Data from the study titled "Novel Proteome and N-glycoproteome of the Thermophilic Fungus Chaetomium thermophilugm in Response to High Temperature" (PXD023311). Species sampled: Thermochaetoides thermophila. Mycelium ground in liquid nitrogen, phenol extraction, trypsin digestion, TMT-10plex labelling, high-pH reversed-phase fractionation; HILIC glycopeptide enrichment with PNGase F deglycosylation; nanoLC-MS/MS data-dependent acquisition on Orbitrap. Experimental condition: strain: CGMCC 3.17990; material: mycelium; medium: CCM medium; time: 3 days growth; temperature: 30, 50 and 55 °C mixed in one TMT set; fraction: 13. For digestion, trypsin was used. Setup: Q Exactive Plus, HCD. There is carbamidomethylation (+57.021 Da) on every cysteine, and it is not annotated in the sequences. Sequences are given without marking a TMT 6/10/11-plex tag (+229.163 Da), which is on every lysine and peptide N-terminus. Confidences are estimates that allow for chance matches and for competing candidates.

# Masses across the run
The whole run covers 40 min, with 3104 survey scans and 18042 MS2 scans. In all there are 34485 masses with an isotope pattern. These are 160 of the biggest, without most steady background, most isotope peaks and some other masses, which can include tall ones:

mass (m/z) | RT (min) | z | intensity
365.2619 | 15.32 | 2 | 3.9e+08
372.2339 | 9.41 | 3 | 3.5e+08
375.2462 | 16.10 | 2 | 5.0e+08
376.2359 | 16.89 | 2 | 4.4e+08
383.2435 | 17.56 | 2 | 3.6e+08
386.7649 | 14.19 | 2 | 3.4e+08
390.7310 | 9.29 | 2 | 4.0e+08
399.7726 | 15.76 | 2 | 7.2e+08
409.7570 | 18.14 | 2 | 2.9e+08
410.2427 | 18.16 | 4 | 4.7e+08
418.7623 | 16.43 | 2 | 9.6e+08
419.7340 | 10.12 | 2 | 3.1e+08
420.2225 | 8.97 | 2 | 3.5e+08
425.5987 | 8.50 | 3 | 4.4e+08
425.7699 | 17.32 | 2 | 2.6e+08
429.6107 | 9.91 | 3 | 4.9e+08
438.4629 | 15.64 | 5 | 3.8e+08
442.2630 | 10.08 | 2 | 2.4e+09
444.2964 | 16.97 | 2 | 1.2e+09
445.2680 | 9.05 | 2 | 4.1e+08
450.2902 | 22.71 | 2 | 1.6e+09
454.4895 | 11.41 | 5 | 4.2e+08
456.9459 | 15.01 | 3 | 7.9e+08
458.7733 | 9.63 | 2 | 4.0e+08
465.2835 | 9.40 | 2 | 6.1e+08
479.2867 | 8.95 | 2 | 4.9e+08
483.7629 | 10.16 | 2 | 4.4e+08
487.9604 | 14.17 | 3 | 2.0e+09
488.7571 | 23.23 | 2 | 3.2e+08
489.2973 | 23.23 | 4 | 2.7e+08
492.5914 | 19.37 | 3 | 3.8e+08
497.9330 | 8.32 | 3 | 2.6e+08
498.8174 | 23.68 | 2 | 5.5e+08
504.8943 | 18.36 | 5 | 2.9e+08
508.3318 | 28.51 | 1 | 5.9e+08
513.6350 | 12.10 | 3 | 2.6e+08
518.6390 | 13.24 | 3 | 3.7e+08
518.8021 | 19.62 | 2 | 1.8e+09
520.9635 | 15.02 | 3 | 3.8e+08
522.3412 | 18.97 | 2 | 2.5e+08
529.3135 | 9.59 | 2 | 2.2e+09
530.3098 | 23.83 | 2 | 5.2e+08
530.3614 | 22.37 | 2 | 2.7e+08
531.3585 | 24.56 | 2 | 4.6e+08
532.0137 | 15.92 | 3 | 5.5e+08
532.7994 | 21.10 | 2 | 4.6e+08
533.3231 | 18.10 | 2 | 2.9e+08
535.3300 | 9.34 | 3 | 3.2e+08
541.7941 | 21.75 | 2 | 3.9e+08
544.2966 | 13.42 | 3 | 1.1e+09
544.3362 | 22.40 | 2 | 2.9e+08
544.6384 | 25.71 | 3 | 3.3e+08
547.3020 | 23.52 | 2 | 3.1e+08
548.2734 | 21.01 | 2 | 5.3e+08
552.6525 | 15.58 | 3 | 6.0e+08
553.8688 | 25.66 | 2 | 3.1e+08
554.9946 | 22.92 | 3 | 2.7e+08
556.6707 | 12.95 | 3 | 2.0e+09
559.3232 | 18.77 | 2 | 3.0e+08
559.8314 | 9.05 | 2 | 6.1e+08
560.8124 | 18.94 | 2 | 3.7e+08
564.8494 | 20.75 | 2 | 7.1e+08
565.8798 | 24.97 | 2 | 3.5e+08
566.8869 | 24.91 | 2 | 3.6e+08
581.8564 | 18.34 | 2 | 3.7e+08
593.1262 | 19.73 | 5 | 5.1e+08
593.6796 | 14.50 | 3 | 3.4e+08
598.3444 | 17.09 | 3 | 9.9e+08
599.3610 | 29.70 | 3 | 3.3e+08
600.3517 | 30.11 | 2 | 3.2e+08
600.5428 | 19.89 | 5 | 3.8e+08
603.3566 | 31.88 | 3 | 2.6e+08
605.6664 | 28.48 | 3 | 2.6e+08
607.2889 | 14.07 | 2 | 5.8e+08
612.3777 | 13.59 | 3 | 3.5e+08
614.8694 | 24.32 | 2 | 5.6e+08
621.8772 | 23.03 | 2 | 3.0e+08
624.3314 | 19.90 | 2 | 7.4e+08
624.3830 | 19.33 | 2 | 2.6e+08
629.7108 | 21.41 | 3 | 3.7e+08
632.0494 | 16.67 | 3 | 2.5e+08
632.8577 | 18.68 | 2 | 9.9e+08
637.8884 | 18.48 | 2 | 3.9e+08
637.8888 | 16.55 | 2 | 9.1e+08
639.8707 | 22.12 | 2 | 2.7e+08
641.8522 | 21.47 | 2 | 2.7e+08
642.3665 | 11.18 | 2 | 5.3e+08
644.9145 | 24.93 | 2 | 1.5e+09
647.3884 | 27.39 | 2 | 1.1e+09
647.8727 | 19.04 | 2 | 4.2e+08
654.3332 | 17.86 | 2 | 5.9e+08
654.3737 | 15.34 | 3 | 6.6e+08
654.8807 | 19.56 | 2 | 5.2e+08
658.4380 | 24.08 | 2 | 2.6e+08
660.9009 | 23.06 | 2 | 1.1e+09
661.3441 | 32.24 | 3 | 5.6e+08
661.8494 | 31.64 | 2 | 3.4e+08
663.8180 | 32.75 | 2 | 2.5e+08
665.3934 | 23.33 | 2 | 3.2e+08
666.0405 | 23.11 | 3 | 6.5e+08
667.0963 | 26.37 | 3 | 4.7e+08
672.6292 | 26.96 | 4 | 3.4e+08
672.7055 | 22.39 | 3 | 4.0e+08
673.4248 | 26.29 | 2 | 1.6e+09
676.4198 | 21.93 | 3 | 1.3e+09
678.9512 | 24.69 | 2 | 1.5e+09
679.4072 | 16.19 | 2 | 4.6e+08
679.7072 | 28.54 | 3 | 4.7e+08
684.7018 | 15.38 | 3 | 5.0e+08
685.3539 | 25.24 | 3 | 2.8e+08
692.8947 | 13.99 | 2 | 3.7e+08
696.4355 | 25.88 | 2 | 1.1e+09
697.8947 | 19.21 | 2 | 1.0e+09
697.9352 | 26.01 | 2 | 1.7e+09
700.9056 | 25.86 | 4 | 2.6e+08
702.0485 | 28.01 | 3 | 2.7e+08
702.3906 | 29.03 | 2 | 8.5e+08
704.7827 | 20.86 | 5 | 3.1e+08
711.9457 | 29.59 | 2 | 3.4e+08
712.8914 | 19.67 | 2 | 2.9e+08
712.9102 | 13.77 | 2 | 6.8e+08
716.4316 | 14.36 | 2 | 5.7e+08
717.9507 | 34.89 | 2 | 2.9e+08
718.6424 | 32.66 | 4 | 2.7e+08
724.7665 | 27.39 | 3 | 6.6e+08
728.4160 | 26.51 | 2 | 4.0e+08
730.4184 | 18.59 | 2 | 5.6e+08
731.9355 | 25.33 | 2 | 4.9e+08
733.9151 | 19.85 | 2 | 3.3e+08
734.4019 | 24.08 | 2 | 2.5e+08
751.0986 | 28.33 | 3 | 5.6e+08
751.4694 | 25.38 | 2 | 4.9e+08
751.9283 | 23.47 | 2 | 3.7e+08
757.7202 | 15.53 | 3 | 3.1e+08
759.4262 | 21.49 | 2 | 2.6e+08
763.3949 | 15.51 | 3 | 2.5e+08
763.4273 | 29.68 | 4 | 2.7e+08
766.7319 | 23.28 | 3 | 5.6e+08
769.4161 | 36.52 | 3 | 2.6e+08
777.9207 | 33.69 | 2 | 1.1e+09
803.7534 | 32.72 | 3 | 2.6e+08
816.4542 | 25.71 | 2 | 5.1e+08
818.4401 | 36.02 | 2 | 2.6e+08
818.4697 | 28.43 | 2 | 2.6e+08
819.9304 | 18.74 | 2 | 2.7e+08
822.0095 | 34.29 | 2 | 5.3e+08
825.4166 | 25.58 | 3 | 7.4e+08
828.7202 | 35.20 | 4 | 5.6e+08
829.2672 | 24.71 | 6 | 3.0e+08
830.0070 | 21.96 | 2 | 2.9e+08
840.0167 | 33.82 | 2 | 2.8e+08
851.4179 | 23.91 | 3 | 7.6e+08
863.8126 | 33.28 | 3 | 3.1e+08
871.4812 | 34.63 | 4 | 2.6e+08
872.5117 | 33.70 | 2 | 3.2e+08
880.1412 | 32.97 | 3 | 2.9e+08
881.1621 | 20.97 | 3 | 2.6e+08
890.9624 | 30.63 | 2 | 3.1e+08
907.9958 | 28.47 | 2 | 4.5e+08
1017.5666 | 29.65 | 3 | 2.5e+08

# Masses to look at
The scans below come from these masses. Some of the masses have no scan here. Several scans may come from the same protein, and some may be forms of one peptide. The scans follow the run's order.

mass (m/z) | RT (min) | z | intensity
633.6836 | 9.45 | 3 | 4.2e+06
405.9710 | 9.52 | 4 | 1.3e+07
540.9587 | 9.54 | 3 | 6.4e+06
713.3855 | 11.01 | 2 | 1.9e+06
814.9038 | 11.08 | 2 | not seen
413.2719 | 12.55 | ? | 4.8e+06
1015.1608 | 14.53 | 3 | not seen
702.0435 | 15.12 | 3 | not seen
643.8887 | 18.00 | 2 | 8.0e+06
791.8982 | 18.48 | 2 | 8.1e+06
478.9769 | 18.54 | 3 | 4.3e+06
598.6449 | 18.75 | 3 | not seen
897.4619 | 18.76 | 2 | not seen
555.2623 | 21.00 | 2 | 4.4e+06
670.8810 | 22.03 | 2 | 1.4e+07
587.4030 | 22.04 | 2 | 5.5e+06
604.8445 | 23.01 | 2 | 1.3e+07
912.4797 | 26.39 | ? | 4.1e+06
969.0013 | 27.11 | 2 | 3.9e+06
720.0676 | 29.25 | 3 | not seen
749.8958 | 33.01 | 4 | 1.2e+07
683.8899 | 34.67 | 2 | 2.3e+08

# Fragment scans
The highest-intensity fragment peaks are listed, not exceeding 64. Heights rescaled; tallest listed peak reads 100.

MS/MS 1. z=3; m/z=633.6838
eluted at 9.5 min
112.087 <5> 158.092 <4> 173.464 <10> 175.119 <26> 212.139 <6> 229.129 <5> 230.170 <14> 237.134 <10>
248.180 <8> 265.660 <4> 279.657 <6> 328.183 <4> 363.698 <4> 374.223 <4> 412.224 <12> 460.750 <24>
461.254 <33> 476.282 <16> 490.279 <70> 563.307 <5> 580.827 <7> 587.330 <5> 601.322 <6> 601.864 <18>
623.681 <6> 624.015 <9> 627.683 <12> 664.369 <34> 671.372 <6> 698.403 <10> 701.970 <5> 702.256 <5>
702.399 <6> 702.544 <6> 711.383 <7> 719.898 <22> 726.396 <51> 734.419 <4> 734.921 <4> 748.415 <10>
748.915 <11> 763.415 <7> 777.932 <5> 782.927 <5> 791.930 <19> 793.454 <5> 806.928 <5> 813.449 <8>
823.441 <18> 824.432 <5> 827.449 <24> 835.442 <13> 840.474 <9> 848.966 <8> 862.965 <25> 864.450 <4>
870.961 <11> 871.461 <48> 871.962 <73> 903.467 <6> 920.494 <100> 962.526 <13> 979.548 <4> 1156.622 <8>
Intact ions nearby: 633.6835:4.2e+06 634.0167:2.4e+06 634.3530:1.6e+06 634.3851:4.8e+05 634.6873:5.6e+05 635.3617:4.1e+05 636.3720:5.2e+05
Annotated peaks: 175.119 (y1 +R) | 363.698 (y8^2+) | 412.224 (y9^2+ +P) | 920.494 (y10 +P) | 460.750 (y10^2+) | 671.372 (y14^2+) | 719.898 (y15^2+ +P) | 763.415 (y16^2+ +S) | 806.928 (y17^2+ +S) | 374.223 (b2 +GS) | 461.254 (b3 +S) | 726.396 (b6 +PPA) | 979.548 (b8 +PR) | 490.279 (b8^2+) | 587.330 (b10^2+ +PP) | 664.369 (b12^2+ +PG) | 748.415 (b14^2+ +PA) | 791.930 (b15^2+ +S) | 827.449 (b16^2+ +A) | 862.965 (b17^2+ +A) | 158.092 (y1-17) | 229.129 (y2-17) | 903.467 (y10-17) | 711.383 (y15-17^2+) | 962.526 (b8-17) | 1156.622 (b10-17) | 782.927 (b15-18^2+) | 698.403 (a6) | 627.683 (parent-18^3+) | 112.087 (immonium R-17) | 230.170 (whole tag) | 748.915 (b14^2+ 13C)
Plausible peptides: {"GSSPPAPRPPPGPASAAR": "99%"}

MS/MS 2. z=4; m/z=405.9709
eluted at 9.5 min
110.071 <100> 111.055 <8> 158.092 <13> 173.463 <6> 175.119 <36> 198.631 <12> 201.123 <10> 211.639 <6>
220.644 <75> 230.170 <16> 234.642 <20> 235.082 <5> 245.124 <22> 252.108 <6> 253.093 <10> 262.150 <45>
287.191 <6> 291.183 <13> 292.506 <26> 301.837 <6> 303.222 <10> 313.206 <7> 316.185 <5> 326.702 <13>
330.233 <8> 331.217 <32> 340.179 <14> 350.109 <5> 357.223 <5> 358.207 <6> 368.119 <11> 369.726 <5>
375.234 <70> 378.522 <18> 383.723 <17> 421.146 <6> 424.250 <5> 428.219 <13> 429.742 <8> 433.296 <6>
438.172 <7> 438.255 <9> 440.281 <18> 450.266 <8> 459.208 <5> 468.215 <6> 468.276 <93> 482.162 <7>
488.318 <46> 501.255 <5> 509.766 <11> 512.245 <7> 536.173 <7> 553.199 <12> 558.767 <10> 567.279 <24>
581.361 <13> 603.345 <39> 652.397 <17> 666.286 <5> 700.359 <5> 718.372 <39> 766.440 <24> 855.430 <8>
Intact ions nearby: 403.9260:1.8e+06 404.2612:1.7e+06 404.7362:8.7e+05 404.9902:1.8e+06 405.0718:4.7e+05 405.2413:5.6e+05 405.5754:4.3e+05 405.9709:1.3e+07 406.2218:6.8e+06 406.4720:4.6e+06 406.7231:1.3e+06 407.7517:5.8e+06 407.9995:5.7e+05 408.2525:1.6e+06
Annotated peaks: 175.119 (y1 +R) | 262.150 (y2 +S) | 375.234 (y3 +I) | 488.318 (y4 +I) | 603.345 (y5 +D) | 718.372 (y6 +D) | 855.430 (y7 +H) | 428.219 (y7^2+) | 331.217 (b1 +T) | 468.276 (b2 +H) | 234.642 (b2^2+) | 581.361 (b3 +L) | 291.183 (b3^2+) | 652.397 (b4 +A) | 326.702 (b4^2+) | 766.440 (b5 +N) | 383.723 (b5^2+) | 301.837 (b6^3+ +H) | 509.766 (b7^2+ +D) | 340.179 (b7^3+) | 567.279 (b8^2+ +D) | 378.522 (b8^3+) | 158.092 (y1-17) | 245.124 (y2-17) | 357.223 (y3-18) | 358.207 (y3-17) | 700.359 (y6-18) | 512.245 (y9-17^2+) | 450.266 (b2-18) | 501.255 (b7-17^2+) | 558.767 (b8-17^2+) | 303.222 (a1) | 440.281 (a2) | 201.123 (internal IS) | 252.108 (internal NH) | 253.093 (internal HD) | 368.119 (internal HDD) | 438.172 (internal ANHD) | 482.162 (internal NHDD) | 110.071 (immonium H) | 230.170 (whole tag)
Plausible peptides: {"THLANHDDIISR": "99%"}

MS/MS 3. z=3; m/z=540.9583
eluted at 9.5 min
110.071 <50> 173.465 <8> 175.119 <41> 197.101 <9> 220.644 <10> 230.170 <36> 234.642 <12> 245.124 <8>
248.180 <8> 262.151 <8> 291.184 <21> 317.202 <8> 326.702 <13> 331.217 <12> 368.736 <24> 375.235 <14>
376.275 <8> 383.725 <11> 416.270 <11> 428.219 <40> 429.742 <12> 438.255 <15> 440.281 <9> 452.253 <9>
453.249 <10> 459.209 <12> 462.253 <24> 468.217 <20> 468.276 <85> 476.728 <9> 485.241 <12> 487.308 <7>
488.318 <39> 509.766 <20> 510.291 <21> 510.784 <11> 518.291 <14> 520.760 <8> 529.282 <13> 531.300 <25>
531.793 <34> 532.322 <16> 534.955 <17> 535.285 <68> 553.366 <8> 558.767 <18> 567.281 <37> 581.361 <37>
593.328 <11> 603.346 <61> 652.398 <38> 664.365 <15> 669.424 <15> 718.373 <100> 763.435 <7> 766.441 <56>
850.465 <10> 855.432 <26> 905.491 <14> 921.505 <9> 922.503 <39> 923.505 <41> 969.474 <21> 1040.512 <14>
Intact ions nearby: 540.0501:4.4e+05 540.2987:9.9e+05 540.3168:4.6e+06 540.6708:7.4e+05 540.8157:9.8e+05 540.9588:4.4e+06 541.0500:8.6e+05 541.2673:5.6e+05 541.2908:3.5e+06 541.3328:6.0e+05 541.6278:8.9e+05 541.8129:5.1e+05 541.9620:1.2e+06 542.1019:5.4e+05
Same neutral mass as scan 2, in a different charge state and at about the same time. Recurring here: that scan's y1, y2, y3, y4, y5, y6, y7 and y7^2+.
Annotated peaks: 175.119 (y1 +R) | 262.151 (y2 +S) | 375.235 (y3 +I) | 488.318 (y4 +I) | 603.346 (y5 +D) | 718.373 (y6 +D) | 855.432 (y7 +H) | 428.219 (y7^2+) | 969.474 (y8 +N) | 485.241 (y8^2+) | 1040.512 (y9 +A) | 520.760 (y9^2+) | 331.217 (b1 +T) | 468.276 (b2 +H) | 234.642 (b2^2+) | 581.361 (b3 +L) | 291.184 (b3^2+) | 652.398 (b4 +A) | 326.702 (b4^2+) | 766.441 (b5 +N) | 383.725 (b5^2+) | 452.253 (b6^2+ +H) | 509.766 (b7^2+ +D) | 567.281 (b8^2+ +D) | 245.124 (y2-17) | 476.728 (y8-17^2+) | 558.767 (b8-17^2+) | 440.281 (a2) | 553.366 (a3) | 534.955 (parent-18^3+) | 535.285 (parent-17^3+) | 110.071 (immonium H) | 230.170 (whole tag)
Plausible peptides: {"THLANHDDIISR": "99%"}

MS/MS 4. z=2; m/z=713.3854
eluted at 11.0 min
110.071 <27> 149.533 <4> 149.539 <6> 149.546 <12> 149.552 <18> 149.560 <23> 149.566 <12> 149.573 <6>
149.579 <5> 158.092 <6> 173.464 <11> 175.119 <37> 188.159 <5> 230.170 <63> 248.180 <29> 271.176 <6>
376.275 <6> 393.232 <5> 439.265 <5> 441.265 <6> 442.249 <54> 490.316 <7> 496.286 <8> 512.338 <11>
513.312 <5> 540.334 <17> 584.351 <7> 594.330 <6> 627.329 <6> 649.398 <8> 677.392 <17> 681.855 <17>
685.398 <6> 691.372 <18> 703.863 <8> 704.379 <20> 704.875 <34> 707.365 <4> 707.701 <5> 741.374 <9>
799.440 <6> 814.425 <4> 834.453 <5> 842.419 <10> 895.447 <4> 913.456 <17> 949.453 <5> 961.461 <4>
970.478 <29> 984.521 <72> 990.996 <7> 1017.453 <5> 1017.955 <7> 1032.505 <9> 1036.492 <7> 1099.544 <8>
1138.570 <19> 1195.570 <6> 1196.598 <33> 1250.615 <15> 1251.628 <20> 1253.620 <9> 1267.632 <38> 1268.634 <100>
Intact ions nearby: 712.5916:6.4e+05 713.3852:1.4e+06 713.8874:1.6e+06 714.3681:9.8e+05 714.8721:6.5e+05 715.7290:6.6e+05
Annotated peaks: 175.119 (y1 +R) | 513.312 (y5) | 584.351 (y6 +A) | 685.398 (y7 +T) | 799.440 (y8 +N) | 984.521 (y10 +GQ) | 1099.544 (y11 +D) | 442.249 (b2 +PD) | 627.329 (b4 +GQ) | 741.374 (b5 +N) | 842.419 (b6 +T) | 913.456 (b7 +A) | 970.478 (b8 +G) | 1138.570 (b10 +PA) | 158.092 (y1-17) | 271.176 (y2-17) | 439.265 (y4-17) | 496.286 (y5-17) | 895.447 (b7-18) | 814.425 (a6) | 704.379 (parent-18^2+) | 704.875 (parent-17^2+) | 230.170 (whole tag)
Plausible peptides: {"PDGQNTAGPAIR": "99%"}

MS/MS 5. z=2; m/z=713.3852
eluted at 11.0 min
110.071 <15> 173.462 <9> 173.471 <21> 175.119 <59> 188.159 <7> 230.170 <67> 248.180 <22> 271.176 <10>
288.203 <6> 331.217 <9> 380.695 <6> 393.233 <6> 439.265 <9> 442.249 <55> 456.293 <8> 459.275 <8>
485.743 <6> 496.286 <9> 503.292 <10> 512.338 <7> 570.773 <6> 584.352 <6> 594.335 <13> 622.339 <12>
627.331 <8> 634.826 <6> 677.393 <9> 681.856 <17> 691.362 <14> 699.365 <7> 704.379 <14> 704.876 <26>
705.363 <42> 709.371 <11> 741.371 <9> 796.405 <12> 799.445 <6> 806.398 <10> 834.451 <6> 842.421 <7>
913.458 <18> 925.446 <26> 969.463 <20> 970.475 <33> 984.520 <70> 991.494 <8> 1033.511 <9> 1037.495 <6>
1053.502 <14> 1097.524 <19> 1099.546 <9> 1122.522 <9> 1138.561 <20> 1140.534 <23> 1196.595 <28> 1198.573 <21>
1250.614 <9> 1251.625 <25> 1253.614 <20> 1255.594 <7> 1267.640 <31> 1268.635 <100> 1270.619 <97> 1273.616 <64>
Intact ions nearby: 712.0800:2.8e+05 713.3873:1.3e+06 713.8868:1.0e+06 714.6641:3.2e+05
Same precursor as scan 4 and at about the same time. Recurring here: that scan's b7, b8, b10, y1, y6, y8, y10 and y11.
Annotated peaks: 175.119 (y1 +R) | 288.203 (y2 +I) | 456.293 (y4 +PA) | 584.352 (y6 +AG) | 799.445 (y8 +NT) | 984.520 (y10 +GQ) | 1099.546 (y11 +D) | 442.249 (b2 +PD) | 627.331 (b4 +GQ) | 741.371 (b5 +N) | 842.421 (b6 +T) | 913.458 (b7 +A) | 970.475 (b8 +G) | 1138.561 (b10 +PA) | 271.176 (y2-17) | 439.265 (y4-17) | 496.286 (y5-17) | 704.379 (parent-18^2+) | 704.876 (parent-17^2+) | 230.170 (whole tag)
Plausible peptides: {"PDGQNTAGPAIR": "99%"}

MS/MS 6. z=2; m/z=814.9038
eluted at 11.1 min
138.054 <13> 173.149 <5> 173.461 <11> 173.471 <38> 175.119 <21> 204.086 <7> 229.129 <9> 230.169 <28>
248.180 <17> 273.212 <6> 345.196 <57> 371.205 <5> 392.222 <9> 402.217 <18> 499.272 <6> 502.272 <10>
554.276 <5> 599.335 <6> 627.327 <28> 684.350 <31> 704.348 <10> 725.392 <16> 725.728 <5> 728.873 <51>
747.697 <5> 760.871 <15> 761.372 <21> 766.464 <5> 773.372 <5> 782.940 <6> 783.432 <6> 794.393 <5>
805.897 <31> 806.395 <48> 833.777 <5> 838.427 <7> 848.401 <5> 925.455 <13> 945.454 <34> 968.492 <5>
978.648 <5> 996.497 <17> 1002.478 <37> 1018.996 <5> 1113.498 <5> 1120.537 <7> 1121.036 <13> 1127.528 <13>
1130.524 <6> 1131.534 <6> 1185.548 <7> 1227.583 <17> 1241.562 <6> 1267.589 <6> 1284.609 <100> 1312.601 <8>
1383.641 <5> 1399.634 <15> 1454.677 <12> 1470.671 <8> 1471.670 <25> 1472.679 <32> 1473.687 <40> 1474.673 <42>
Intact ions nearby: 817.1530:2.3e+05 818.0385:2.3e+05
Annotated peaks: 175.119 (y1 +R) | 502.272 (y6) | 704.348 (y8 +AM) | 848.401 (y10 +GS) | 945.454 (y11 +P) | 1002.478 (y12 +G) | 1130.524 (y13 +Q) | 1227.583 (y14 +P) | 1284.609 (y15 +G) | 345.196 (b1 +D) | 402.217 (b2 +G) | 499.272 (b3 +P) | 627.327 (b4 +Q) | 684.350 (b5 +G) | 838.427 (b7 +PG) | 925.455 (b8 +S) | 996.497 (b9 +A) | 1127.528 (b10 +M) | 1241.562 (b12 +GG) | 1312.601 (b13 +A) | 1383.641 (b14 +A) | 1454.677 (b15 +A) | 229.129 (y2-17) | 371.205 (y4-17) | 773.372 (y9-18) | 1113.498 (y13-17) | 1267.589 (y15-17) | 599.335 (a4) | 968.492 (a9) | 805.897 (parent-18^2+) | 806.395 (parent-17^2+) | 230.169 (whole tag) | 1131.534 (y13 13C)
Plausible peptides: {"DGPQGPGSAMGGAAAR": "99%"}

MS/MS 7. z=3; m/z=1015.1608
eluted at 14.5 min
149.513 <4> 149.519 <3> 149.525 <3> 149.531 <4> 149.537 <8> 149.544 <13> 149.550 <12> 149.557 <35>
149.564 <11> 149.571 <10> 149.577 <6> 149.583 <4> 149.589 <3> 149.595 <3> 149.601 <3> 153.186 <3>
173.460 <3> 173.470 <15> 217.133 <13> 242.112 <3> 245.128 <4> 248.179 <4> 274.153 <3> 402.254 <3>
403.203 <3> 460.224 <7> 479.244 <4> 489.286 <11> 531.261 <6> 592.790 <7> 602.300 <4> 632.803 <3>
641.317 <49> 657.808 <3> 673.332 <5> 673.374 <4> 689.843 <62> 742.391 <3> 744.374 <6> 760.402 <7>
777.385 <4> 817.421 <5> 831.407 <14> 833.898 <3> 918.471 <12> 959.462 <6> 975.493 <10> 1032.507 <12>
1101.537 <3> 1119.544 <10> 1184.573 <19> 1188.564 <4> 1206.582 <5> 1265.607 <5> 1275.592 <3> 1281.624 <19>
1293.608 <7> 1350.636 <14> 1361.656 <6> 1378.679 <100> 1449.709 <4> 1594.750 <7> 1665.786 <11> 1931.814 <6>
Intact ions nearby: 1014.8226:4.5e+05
Annotated peaks: 403.203 (y4) | 460.224 (y5 +G) | 531.261 (y6 +A) | 602.300 (y7 +A) | 673.332 (y8 +A) | 744.374 (y9 +A) | 831.407 (y10 +S) | 959.462 (y11 +Q) | 1184.573 (y13 +PQ) | 592.790 (y13^2+) | 1281.624 (y14 +P) | 641.317 (y14^2+) | 1378.679 (y15 +P) | 689.843 (y15^2+) | 1449.709 (y16 +A) | 402.254 (b2 +TA) | 489.286 (b3 +S) | 673.374 (b5 +PS) | 760.402 (b6 +S) | 817.421 (b7 +G) | 918.471 (b8 +T) | 975.493 (b9 +G) | 1032.507 (b10 +G) | 1119.544 (b11 +S) | 1206.582 (b12 +S) | 1293.608 (b13 +S) | 1350.636 (b14 +G) | 1594.750 (b16 +PF) | 1665.786 (b17 +A) | 632.803 (y14-17^2+) | 1361.656 (y15-17) | 742.391 (b6-18) | 1101.537 (b11-18) | 1188.564 (b12-18) | 1275.592 (b13-18) | 1265.607 (a13) | 217.133 (internal PF-28) | 242.112 (internal SGP) | 245.128 (internal PF)
Plausible peptides: {"TASPSSGTGGSSSGPFAPPPQQSAAAAGGGNR": "99%"}

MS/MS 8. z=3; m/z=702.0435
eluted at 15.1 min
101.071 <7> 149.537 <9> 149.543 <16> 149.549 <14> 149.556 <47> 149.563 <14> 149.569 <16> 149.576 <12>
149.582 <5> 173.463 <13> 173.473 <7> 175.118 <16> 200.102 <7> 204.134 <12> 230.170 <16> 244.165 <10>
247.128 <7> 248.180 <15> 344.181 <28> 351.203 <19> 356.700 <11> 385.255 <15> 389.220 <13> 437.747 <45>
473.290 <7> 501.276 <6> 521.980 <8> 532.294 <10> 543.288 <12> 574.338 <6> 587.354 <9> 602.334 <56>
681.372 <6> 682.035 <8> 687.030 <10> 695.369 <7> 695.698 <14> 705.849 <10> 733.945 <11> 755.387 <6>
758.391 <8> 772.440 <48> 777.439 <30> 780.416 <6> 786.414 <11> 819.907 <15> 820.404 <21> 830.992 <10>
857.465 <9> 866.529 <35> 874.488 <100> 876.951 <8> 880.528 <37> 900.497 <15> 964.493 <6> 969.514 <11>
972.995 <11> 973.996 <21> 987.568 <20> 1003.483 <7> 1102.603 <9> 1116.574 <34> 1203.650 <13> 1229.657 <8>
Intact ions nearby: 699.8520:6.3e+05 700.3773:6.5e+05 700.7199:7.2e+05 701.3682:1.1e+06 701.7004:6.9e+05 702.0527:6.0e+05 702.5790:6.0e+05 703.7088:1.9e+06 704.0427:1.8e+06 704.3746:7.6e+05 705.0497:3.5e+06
Annotated peaks: 175.118 (y1 +R) | 543.288 (y5) | 532.294 (b3 +NST) | 758.391 (b5 +PE) | 1003.483 (b8 +ASS) | 1116.574 (b9 +I) | 780.416 (b13^2+) | 964.493 (b17^2+) | 681.372 (y6-18) | 969.514 (y9-17) | 695.369 (parent-18^3+) | 695.698 (parent-17^3+) | 230.170 (whole tag)
Plausible peptides: {"NSTPEASSISSLRPPSSR as its M+2 isotope": "50%", "anything else": "50%"}

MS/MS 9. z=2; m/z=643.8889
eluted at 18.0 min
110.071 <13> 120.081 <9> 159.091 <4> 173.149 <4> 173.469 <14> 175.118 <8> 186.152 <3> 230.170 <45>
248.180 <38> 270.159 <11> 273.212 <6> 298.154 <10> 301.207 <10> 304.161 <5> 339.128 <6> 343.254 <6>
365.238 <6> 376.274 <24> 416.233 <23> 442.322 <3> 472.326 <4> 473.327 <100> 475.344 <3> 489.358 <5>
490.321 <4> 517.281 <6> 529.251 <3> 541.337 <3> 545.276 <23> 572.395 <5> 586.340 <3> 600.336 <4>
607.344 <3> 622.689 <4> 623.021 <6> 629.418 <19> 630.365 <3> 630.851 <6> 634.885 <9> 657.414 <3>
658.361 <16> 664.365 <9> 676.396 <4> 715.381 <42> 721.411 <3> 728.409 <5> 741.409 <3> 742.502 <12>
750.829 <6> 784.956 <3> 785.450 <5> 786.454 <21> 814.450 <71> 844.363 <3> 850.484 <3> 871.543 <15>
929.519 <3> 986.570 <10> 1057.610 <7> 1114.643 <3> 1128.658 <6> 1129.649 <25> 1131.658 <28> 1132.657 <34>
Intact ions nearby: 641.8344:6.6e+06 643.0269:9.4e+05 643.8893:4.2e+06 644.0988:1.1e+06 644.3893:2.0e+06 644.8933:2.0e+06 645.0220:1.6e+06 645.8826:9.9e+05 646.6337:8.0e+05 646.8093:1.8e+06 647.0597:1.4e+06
Annotated peaks: 376.274 (y1 +K) | 473.327 (y2 +P) | 572.395 (y3 +V) | 629.418 (y4 +G) | 742.502 (y5 +L) | 871.543 (y6 +E) | 986.570 (y7 +D) | 301.207 (b1 +A) | 416.233 (b2 +D) | 545.276 (b3 +E) | 658.361 (b4 +L) | 715.381 (b5 +G) | 814.450 (b6 +V) | 273.212 (a1) | 517.281 (a3) | 630.365 (a4) | 786.454 (a6) | 634.885 (parent-18^2+) | 230.170 (whole tag)
Plausible peptides: {"ADELGVPK": "99%"}

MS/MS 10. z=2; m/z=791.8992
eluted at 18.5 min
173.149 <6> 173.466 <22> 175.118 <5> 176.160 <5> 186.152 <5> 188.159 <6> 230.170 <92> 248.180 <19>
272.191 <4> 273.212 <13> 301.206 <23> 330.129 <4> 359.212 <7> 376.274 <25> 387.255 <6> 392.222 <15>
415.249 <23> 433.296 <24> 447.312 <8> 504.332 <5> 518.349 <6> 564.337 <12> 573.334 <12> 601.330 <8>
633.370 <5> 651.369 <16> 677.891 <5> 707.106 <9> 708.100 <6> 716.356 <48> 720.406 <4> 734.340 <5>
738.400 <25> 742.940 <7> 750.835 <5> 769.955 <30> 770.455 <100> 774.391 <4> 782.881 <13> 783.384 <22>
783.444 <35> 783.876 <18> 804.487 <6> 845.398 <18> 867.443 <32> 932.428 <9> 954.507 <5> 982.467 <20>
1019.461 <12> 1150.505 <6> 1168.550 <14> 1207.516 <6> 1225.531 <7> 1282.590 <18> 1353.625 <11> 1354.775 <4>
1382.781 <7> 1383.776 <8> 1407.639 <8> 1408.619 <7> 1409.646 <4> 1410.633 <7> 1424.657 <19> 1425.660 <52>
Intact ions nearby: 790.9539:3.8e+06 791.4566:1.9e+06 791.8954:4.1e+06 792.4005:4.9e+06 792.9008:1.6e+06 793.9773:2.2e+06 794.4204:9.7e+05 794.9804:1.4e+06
Annotated peaks: 376.274 (y1 +K) | 433.296 (y2 +G) | 564.337 (y3 +M) | 651.369 (y4 +S) | 738.400 (y5 +S) | 867.443 (y6 +E) | 982.467 (y7 +D) | 1168.550 (y8 +W) | 1282.590 (y9 +N) | 301.206 (b1 +A) | 415.249 (b2 +N) | 601.330 (b3 +W) | 716.356 (b4 +D) | 845.398 (b5 +E) | 932.428 (b6 +S) | 1019.461 (b7 +S) | 1150.505 (b8 +M) | 1207.516 (b9 +G) | 273.212 (a1) | 387.255 (a2) | 573.334 (a3) | 783.384 (parent-17^2+) | 230.170 (whole tag)
Plausible peptides: {"ANWDESSMGK": "99%"}

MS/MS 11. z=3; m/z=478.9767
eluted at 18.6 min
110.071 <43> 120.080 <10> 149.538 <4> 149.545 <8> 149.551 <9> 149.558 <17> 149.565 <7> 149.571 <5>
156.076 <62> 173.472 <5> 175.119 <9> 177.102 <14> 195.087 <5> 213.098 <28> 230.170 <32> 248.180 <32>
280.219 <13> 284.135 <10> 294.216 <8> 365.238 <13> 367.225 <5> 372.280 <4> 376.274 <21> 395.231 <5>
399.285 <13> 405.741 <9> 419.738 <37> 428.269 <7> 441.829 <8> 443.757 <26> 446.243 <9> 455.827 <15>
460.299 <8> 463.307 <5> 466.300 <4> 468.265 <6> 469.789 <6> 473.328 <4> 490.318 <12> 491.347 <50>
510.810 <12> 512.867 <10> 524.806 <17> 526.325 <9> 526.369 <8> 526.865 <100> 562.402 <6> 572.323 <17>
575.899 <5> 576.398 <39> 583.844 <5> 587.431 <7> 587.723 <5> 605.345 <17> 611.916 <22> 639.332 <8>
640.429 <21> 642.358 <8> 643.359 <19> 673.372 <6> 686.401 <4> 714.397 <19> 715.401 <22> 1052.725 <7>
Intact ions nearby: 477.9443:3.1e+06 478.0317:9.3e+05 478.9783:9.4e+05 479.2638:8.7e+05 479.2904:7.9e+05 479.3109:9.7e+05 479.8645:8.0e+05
Annotated peaks: 156.076 (y1 +H) | 213.098 (y2 +G) | 284.135 (y3 +A) | 587.431 (b1 +K) | 294.216 (b1^2+) | 399.285 (b3^2+ +PL) | 455.827 (b4^2+ +I) | 491.347 (b5^2+ +A) | 1052.725 (b6 +A) | 526.865 (b6^2+) | 576.398 (b7^2+ +V) | 611.916 (b8^2+ +A) | 640.429 (b9^2+ +G) | 195.087 (y2-18) | 466.300 (internal PLIAA) | 110.071 (immonium H) | 230.170 (whole tag)
Plausible peptides: {"KPLIAAVAGH": "99%"}

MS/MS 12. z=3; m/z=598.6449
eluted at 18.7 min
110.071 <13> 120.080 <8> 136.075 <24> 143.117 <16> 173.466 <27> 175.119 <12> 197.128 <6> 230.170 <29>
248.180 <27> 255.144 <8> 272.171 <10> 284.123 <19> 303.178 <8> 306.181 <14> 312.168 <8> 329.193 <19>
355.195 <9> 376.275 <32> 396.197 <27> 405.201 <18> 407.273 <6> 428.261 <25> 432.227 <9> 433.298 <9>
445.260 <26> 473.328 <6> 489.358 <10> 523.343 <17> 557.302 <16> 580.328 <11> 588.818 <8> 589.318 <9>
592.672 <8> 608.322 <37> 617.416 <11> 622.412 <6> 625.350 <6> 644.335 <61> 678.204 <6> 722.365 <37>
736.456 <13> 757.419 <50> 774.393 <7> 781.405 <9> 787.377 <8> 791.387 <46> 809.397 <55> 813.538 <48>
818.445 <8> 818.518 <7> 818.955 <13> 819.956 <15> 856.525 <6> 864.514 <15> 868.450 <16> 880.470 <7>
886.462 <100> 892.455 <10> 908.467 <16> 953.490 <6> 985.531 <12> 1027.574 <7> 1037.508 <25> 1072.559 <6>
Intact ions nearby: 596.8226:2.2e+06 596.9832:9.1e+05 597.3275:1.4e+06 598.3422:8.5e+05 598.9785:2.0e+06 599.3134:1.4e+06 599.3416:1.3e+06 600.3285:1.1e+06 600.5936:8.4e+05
Annotated peaks: 175.119 (y1 +R) | 272.171 (y2 +P) | 329.193 (y3 +G) | 428.261 (y4 +V) | 557.302 (y5 +E) | 644.335 (y6 +S) | 757.419 (y7 +L) | 886.462 (y8 +E) | 985.531 (y9 +V) | 1072.559 (y10 +S) | 445.260 (b2 +TN) | 608.322 (b3 +Y) | 722.365 (b4 +N) | 809.397 (b5 +S) | 908.467 (b6 +V) | 1037.508 (b7 +E) | 255.144 (y2-17) | 312.168 (y3-17) | 868.450 (y8-18) | 791.387 (b5-18) | 580.328 (a3) | 781.405 (a5) | 880.470 (a6) | 136.075 (immonium Y) | 230.170 (whole tag)
Plausible peptides: {"TNYNSVELSEVGPR": "99%"}

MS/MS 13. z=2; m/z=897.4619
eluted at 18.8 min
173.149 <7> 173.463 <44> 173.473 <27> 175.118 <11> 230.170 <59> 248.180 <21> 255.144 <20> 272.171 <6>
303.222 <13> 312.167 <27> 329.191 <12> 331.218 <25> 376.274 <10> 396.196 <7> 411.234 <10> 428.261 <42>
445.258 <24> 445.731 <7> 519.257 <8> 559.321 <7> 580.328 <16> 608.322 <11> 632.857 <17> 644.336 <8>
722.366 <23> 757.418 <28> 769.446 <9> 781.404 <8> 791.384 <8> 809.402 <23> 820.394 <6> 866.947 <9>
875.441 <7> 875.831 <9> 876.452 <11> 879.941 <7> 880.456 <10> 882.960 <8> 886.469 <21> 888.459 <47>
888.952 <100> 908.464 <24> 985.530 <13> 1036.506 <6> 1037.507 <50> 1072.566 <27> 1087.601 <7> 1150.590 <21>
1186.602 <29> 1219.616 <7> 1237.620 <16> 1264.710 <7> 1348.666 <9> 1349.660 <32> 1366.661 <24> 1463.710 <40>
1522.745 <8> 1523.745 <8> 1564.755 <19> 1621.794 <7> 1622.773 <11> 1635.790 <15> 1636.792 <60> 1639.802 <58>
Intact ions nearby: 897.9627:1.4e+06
Same neutral mass as scan 12, in a different charge state and at about the same time. The peaks in common include that scan's y2, y3, y4, y6, y7, y8, y9 and y10.
Annotated peaks: 175.118 (y1 +R) | 272.171 (y2 +P) | 329.191 (y3 +G) | 428.261 (y4 +V) | 644.336 (y6 +SE) | 757.418 (y7 +L) | 886.469 (y8 +E) | 985.530 (y9 +V) | 1072.566 (y10 +S) | 1186.602 (y11 +N) | 1349.660 (y12 +Y) | 1463.710 (y13 +N) | 331.218 (b1 +T) | 445.258 (b2 +N) | 608.322 (b3 +Y) | 722.366 (b4 +N) | 809.402 (b5 +S) | 908.464 (b6 +V) | 1037.507 (b7 +E) | 1150.590 (b8 +L) | 1237.620 (b9 +S) | 1366.661 (b10 +E) | 1522.745 (b12 +VG) | 255.144 (y2-17) | 312.167 (y3-17) | 411.234 (y4-17) | 791.384 (b5-18) | 1219.616 (b9-18) | 1348.666 (b10-18) | 303.222 (a1) | 580.328 (a3) | 781.404 (a5) | 888.459 (parent-18^2+) | 888.952 (parent-17^2+) | 230.170 (whole tag) | 1523.745 (b12 13C)
Plausible peptides: {"TNYNSVELSEVGPR": "99%"}

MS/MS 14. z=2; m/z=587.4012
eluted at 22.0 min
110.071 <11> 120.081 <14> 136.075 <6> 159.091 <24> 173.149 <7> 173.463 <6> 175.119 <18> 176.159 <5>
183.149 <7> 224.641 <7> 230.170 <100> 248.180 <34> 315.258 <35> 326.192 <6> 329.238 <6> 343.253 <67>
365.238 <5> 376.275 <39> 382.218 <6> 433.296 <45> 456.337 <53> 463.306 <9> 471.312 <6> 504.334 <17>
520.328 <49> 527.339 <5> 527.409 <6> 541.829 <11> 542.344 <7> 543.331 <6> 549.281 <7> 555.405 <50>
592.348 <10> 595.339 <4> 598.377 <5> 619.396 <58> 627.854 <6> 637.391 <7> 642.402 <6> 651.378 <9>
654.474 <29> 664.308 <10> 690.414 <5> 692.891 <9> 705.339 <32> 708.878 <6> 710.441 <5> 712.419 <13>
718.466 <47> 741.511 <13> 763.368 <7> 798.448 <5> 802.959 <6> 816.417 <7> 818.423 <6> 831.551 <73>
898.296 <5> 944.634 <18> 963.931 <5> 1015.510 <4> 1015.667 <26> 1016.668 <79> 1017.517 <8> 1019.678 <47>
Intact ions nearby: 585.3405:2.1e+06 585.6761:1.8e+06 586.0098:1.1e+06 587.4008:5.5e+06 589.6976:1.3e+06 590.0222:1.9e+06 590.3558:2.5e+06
Annotated peaks: 376.275 (y1 +K) | 433.296 (y2 +G) | 520.328 (y3 +S) | 619.396 (y4 +V) | 718.466 (y5 +V) | 831.551 (y6 +L) | 343.253 (b1 +I) | 456.337 (b2 +L) | 555.405 (b3 +V) | 654.474 (b4 +V) | 741.511 (b5 +S) | 315.258 (a1) | 527.409 (a3) | 230.170 (whole tag)
Plausible peptides: {"ILVVSGK": "99%"}

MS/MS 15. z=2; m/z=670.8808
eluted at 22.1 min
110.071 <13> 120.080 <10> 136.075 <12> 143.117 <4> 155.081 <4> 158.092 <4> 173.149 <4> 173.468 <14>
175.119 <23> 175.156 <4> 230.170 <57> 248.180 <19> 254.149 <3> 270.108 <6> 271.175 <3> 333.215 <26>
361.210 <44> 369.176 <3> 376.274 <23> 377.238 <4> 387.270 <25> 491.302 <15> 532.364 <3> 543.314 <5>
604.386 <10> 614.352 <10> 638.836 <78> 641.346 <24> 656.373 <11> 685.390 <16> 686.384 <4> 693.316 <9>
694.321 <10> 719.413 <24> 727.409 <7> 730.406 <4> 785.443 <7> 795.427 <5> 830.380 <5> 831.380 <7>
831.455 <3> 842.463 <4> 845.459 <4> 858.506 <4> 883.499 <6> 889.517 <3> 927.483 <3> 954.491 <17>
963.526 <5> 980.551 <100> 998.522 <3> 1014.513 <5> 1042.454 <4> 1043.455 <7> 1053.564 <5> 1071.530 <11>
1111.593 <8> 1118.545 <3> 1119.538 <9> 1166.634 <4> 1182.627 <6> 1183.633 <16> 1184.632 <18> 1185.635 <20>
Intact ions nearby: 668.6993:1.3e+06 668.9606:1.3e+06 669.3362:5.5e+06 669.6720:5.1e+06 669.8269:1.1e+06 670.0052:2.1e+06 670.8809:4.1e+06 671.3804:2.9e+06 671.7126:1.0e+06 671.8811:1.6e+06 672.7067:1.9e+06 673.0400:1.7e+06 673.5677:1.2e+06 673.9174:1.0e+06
Annotated peaks: 175.119 (y1 +R) | 387.270 (y3 +VL) | 656.373 (y6 +PGD) | 727.409 (y7 +A) | 883.499 (y9 +GV) | 980.551 (y10 +P) | 361.210 (b1 +M) | 614.352 (b4 +PGV) | 685.390 (b5 +A) | 954.491 (b8 +PGD) | 1053.564 (b9 +V) | 1166.634 (b10 +L) | 158.092 (y1-17) | 271.175 (y2-17) | 963.526 (y10-17) | 333.215 (a1) | 254.149 (internal PGV) | 270.108 (internal PGD) | 369.176 (internal PGDV) | 230.170 (whole tag)
Plausible peptides: {"MPGVAPGDVLR": "99%"}

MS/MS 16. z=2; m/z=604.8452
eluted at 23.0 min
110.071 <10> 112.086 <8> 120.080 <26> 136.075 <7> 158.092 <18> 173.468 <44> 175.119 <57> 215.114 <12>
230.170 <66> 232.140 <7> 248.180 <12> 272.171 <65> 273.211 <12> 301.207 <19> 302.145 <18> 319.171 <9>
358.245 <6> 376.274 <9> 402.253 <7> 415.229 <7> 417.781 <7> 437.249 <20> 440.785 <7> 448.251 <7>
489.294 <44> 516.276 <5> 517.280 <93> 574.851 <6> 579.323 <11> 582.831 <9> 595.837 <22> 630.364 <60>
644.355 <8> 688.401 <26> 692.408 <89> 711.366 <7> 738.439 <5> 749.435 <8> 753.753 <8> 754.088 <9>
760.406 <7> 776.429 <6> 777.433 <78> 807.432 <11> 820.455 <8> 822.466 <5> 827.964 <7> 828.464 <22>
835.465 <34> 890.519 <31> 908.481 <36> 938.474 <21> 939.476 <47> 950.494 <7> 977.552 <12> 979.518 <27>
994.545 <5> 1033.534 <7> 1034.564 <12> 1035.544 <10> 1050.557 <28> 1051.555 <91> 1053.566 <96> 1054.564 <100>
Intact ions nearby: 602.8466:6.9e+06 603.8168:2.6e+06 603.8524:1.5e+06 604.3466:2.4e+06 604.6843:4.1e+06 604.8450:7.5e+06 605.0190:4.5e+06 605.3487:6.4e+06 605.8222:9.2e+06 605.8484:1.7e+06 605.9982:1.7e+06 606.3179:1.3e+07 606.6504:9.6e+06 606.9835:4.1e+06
Annotated peaks: 175.119 (y1 +R) | 232.140 (y2 +G) | 319.171 (y3 +S) | 579.323 (y5 +FL) | 692.408 (y6 +I) | 807.432 (y7 +D) | 908.481 (y8 +T) | 301.207 (b1 +A) | 402.253 (b2 +T) | 517.280 (b3 +D) | 630.364 (b4 +I) | 777.433 (b5 +F) | 890.519 (b6 +L) | 977.552 (b7 +S) | 1034.564 (b8 +G) | 158.092 (y1-17) | 215.114 (y2-17) | 302.145 (y3-17) | 415.229 (y4-17) | 273.211 (a1) | 749.435 (a5) | 595.837 (parent-18^2+) | 112.086 (immonium R-17) | 120.080 (immonium F) | 230.170 (whole tag)
Plausible peptides: {"ATDIFLSGR": "99%"}

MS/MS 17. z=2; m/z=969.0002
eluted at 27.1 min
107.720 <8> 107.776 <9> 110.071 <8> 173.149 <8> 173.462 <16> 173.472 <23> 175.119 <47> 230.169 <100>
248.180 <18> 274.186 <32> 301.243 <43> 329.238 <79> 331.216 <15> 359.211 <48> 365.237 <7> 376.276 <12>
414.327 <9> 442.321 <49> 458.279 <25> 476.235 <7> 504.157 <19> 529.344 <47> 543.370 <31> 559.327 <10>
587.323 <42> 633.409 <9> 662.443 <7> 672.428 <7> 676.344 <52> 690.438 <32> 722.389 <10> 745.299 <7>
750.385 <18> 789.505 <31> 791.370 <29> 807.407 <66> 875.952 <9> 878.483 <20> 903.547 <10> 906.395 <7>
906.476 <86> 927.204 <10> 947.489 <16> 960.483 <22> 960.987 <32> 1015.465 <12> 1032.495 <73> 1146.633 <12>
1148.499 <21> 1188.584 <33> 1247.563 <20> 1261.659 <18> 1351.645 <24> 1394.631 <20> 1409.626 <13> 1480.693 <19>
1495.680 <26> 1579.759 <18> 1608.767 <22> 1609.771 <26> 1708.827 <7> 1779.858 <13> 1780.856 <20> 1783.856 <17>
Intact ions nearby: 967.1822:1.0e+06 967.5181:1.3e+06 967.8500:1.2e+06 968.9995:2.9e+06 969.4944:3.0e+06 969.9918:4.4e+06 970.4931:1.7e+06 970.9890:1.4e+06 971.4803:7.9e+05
Annotated peaks: 175.119 (y1 +R) | 274.186 (y2 +V) | 676.344 (y5 +CIE) | 791.370 (y6 +D) | 906.395 (y7 +D) | 1148.499 (y9 +NQ) | 1247.563 (y10 +V) | 1394.631 (y11 +F) | 1495.680 (y12 +T) | 1608.767 (y13 +I) | 329.238 (b1 +V) | 442.321 (b2 +I) | 543.370 (b3 +T) | 690.438 (b4 +F) | 789.505 (b5 +V) | 903.547 (b6 +N) | 1146.633 (b8 +QD) | 1261.659 (b9 +D) | 672.428 (b4-18) | 301.243 (a1) | 414.327 (a2) | 662.443 (a4) | 960.483 (parent-17^2+) | 230.169 (whole tag) | 960.987 (parent-17^2+ 13C) | 1609.771 (y13 13C)
Plausible peptides: {"VITFVNQDDCIEVR": "99%"}
Apparently also in the isolation window: EVEYGVPMCDLQLR (2+, m/z 969.49): 458.279 (b2) | 529.344 (y4) | 587.323 (b3) | 750.385 (b4) | 807.407 (b5) | 906.476 (b6) | 1032.495 (y8) | 1188.584 (y10) | 1351.645 (y11) | 1409.626 (b10) | 1480.693 (y12) | 1579.759 (y13)

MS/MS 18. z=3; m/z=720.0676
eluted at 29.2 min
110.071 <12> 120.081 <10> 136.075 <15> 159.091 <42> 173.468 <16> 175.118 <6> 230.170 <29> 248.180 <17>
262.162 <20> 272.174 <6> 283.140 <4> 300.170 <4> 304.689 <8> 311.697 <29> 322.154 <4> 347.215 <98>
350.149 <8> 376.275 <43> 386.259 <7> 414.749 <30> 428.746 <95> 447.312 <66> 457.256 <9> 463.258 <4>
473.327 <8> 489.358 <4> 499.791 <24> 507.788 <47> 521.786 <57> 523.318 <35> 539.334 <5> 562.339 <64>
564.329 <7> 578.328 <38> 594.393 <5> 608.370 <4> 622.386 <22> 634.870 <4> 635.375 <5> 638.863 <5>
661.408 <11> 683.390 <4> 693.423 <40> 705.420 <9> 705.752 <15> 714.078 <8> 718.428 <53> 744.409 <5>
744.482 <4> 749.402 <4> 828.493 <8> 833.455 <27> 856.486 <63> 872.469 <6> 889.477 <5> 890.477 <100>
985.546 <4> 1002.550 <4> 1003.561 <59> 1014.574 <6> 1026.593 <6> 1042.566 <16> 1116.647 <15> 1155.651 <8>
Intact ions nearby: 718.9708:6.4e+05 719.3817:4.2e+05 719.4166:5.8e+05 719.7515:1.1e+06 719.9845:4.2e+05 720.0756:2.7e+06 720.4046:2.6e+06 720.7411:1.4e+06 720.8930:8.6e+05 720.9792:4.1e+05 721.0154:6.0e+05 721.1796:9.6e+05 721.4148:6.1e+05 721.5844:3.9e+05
Annotated peaks: 376.275 (y1 +K) | 447.312 (y2 +A) | 562.339 (y3 +D) | 661.408 (y4 +V) | 718.428 (y5 +G) | 833.455 (y6 +D) | 890.477 (y7 +G) | 1003.561 (y8 +L) | 1116.647 (y9 +I) | 386.259 (b2 +GV) | 523.318 (b3 +H) | 262.162 (b3^2+) | 622.386 (b4 +V) | 311.697 (b4^2+) | 693.423 (b5 +A) | 347.215 (b5^2+) | 856.486 (b6 +Y) | 428.746 (b6^2+) | 1042.566 (b7 +W) | 521.786 (b7^2+) | 1155.651 (b8 +I) | 578.328 (b8^2+) | 634.870 (b9^2+ +L) | 749.402 (b12^2+ +GDG) | 872.469 (y7-18) | 985.546 (y8-18) | 594.393 (a4) | 828.493 (a6) | 1014.574 (a7) | 272.174 (internal WI-28) | 300.170 (internal WI) | 322.154 (internal YW-28) | 350.149 (internal YW) | 110.071 (immonium H) | 136.075 (immonium Y) | 159.091 (immonium W) | 230.170 (whole tag) | 635.375 (b9^2+ 13C)
Plausible peptides: {"GVHVAYWILGDGVDAK": "90%"}

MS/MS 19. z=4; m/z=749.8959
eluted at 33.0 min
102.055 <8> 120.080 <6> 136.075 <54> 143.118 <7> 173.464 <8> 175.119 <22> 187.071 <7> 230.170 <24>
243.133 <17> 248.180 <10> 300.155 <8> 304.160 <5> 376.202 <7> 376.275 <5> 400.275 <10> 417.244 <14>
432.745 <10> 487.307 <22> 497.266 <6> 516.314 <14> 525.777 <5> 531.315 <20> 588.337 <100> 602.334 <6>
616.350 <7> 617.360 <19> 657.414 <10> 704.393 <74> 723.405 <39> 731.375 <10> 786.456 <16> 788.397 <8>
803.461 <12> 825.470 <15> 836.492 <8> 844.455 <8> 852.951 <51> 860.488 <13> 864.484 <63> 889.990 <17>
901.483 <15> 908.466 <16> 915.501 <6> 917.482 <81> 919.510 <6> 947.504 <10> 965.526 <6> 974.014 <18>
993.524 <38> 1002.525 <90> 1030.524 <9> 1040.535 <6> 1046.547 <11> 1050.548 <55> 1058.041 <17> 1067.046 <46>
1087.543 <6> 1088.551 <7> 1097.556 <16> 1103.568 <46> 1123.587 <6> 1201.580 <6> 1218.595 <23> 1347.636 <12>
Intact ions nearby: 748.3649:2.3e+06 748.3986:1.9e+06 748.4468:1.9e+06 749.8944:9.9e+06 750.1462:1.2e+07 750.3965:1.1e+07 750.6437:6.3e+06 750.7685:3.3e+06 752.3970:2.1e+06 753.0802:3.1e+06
Annotated peaks: no ion series assigned
Plausible peptides: no reliable match

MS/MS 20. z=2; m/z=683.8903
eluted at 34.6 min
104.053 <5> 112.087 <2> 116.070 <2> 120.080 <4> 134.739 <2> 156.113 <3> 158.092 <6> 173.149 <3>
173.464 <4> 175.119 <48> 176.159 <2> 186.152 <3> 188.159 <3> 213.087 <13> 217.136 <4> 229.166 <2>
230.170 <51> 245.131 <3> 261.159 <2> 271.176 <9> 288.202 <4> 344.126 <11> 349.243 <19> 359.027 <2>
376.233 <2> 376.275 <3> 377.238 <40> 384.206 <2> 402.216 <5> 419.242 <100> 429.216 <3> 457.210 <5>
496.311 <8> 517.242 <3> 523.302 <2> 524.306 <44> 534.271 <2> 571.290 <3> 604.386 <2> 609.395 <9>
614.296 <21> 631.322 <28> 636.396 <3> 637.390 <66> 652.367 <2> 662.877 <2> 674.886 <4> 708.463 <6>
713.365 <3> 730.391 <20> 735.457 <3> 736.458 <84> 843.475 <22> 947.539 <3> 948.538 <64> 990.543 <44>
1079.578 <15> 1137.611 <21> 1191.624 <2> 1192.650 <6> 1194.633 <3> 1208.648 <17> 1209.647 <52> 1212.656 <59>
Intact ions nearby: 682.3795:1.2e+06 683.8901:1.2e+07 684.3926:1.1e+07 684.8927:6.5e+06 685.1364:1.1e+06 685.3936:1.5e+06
Annotated peaks: 175.119 (y1 +R) | 288.202 (y2 +L) | 419.242 (y3 +M) | 534.271 (y4 +D) | 631.322 (y5 +P) | 730.391 (y6 +V) | 843.475 (y7 +I) | 990.543 (y8 +F) | 377.238 (b1 +F) | 524.306 (b2 +F) | 637.390 (b3 +I) | 736.458 (b4 +V) | 948.538 (b6 +PD) | 1079.578 (b7 +M) | 158.092 (y1-17) | 271.176 (y2-17) | 402.216 (y3-17) | 517.242 (y4-17) | 614.296 (y5-17) | 713.365 (y6-17) | 349.243 (a1) | 496.311 (a2) | 609.395 (a3) | 708.463 (a4) | 674.886 (parent-18^2+) | 213.087 (internal PD) | 217.136 (internal ML-28) | 245.131 (internal ML) | 261.159 (internal FI) | 344.126 (internal PDM) | 457.210 (internal PDML) | 104.053 (immonium M) | 112.087 (immonium R-17) | 120.080 (immonium F) | 230.170 (whole tag)
Plausible peptides: {"FFIVPDMLR": "99%"}

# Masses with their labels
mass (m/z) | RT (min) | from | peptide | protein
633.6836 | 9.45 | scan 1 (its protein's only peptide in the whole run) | GSSPPAPRPPPGPASAAR | holo-[acyl-carrier-protein] synthase (G0S1X0) (rests on one peptide)
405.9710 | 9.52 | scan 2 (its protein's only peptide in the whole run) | THLANHDDIISR | Protein yippee-like (G0S6Y7) (rests on one peptide)
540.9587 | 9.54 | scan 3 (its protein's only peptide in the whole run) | THLANHDDIISR | Protein yippee-like (G0S6Y7) (rests on one peptide)
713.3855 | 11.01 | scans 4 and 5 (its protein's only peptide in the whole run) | PDGQNTAGPAIR | D-xylose 1-dehydrogenase (NADP(+), D-xylono-1,5-lactone-forming) (G0S017) (rests on one peptide)
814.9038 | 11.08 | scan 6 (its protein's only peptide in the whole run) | DGPQGPGSAMGGAAAR | Putative cell fusion protein (G0S1S1) (rests on one peptide)
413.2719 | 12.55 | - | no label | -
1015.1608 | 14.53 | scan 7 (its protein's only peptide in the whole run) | TASPSSGTGGSSSGPFAPPPQQSAAAAGGGNR | Mso1 N-terminal domain-containing protein (G0SFD5) (rests on one peptide)
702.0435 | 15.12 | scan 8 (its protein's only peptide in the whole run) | NSTPEASSISSLRPPSSR as its M+2 isotope (uncertain) | RNA-binding protein VTS1 (G0S749), if the peptide is right (rests on one peptide)
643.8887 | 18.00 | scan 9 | ADELGVPK | ribonuclease Z (G0S423)
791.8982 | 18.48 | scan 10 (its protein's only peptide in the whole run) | ANWDESSMGK | NAD-dependent epimerase/dehydratase domain-containing protein (G0SDY4) (rests on one peptide)
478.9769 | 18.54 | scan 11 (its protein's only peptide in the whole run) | KPLIAAVAGH | Probable enoyl-CoA hydratase, mitochondrial (G0SFG9) (rests on one peptide)
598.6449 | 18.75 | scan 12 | TNYNSVELSEVGPR | U3 small nucleolar ribonucleoprotein protein IMP4 (G0SE90)
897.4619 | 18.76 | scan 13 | TNYNSVELSEVGPR | U3 small nucleolar ribonucleoprotein protein IMP4 (G0SE90)
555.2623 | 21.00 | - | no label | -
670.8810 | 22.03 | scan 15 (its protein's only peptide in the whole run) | MPGVAPGDVLR | Large ribosomal subunit protein bL21m (G0S078) (rests on one peptide)
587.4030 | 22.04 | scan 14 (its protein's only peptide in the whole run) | ILVVSGK | NBP35 (rests on one peptide)
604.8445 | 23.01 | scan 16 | ATDIFLSGR | ribonuclease Z (G0S423)
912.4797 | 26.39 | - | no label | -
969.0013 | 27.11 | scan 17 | VITFVNQDDCIEVR | U3 small nucleolar ribonucleoprotein protein IMP4 (G0SE90)
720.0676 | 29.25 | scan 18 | GVHVAYWILGDGVDAK | ribonuclease Z (G0S423)
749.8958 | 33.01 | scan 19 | no label | -
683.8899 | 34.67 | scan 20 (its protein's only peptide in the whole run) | FFIVPDMLR | Small nuclear ribonucleoprotein Sm D3 (G0SG70) (rests on one peptide)

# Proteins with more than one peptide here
- Scans 9, 16 and 18: 3 peptides of ribonuclease Z (CTHT_0022280, G0S423, Chaetomium thermophilum). These scans cover residues 854-862, 1137-1144 and 1208-1223 of its 1682 residues.
- Scans 12, 13 and 17: 2 peptides of U3 small nucleolar ribonucleoprotein protein IMP4 (CTHT_0062900, G0SE90, Chaetomium thermophilum). These scans cover residues 227-240 and 247-260 of its 297 residues.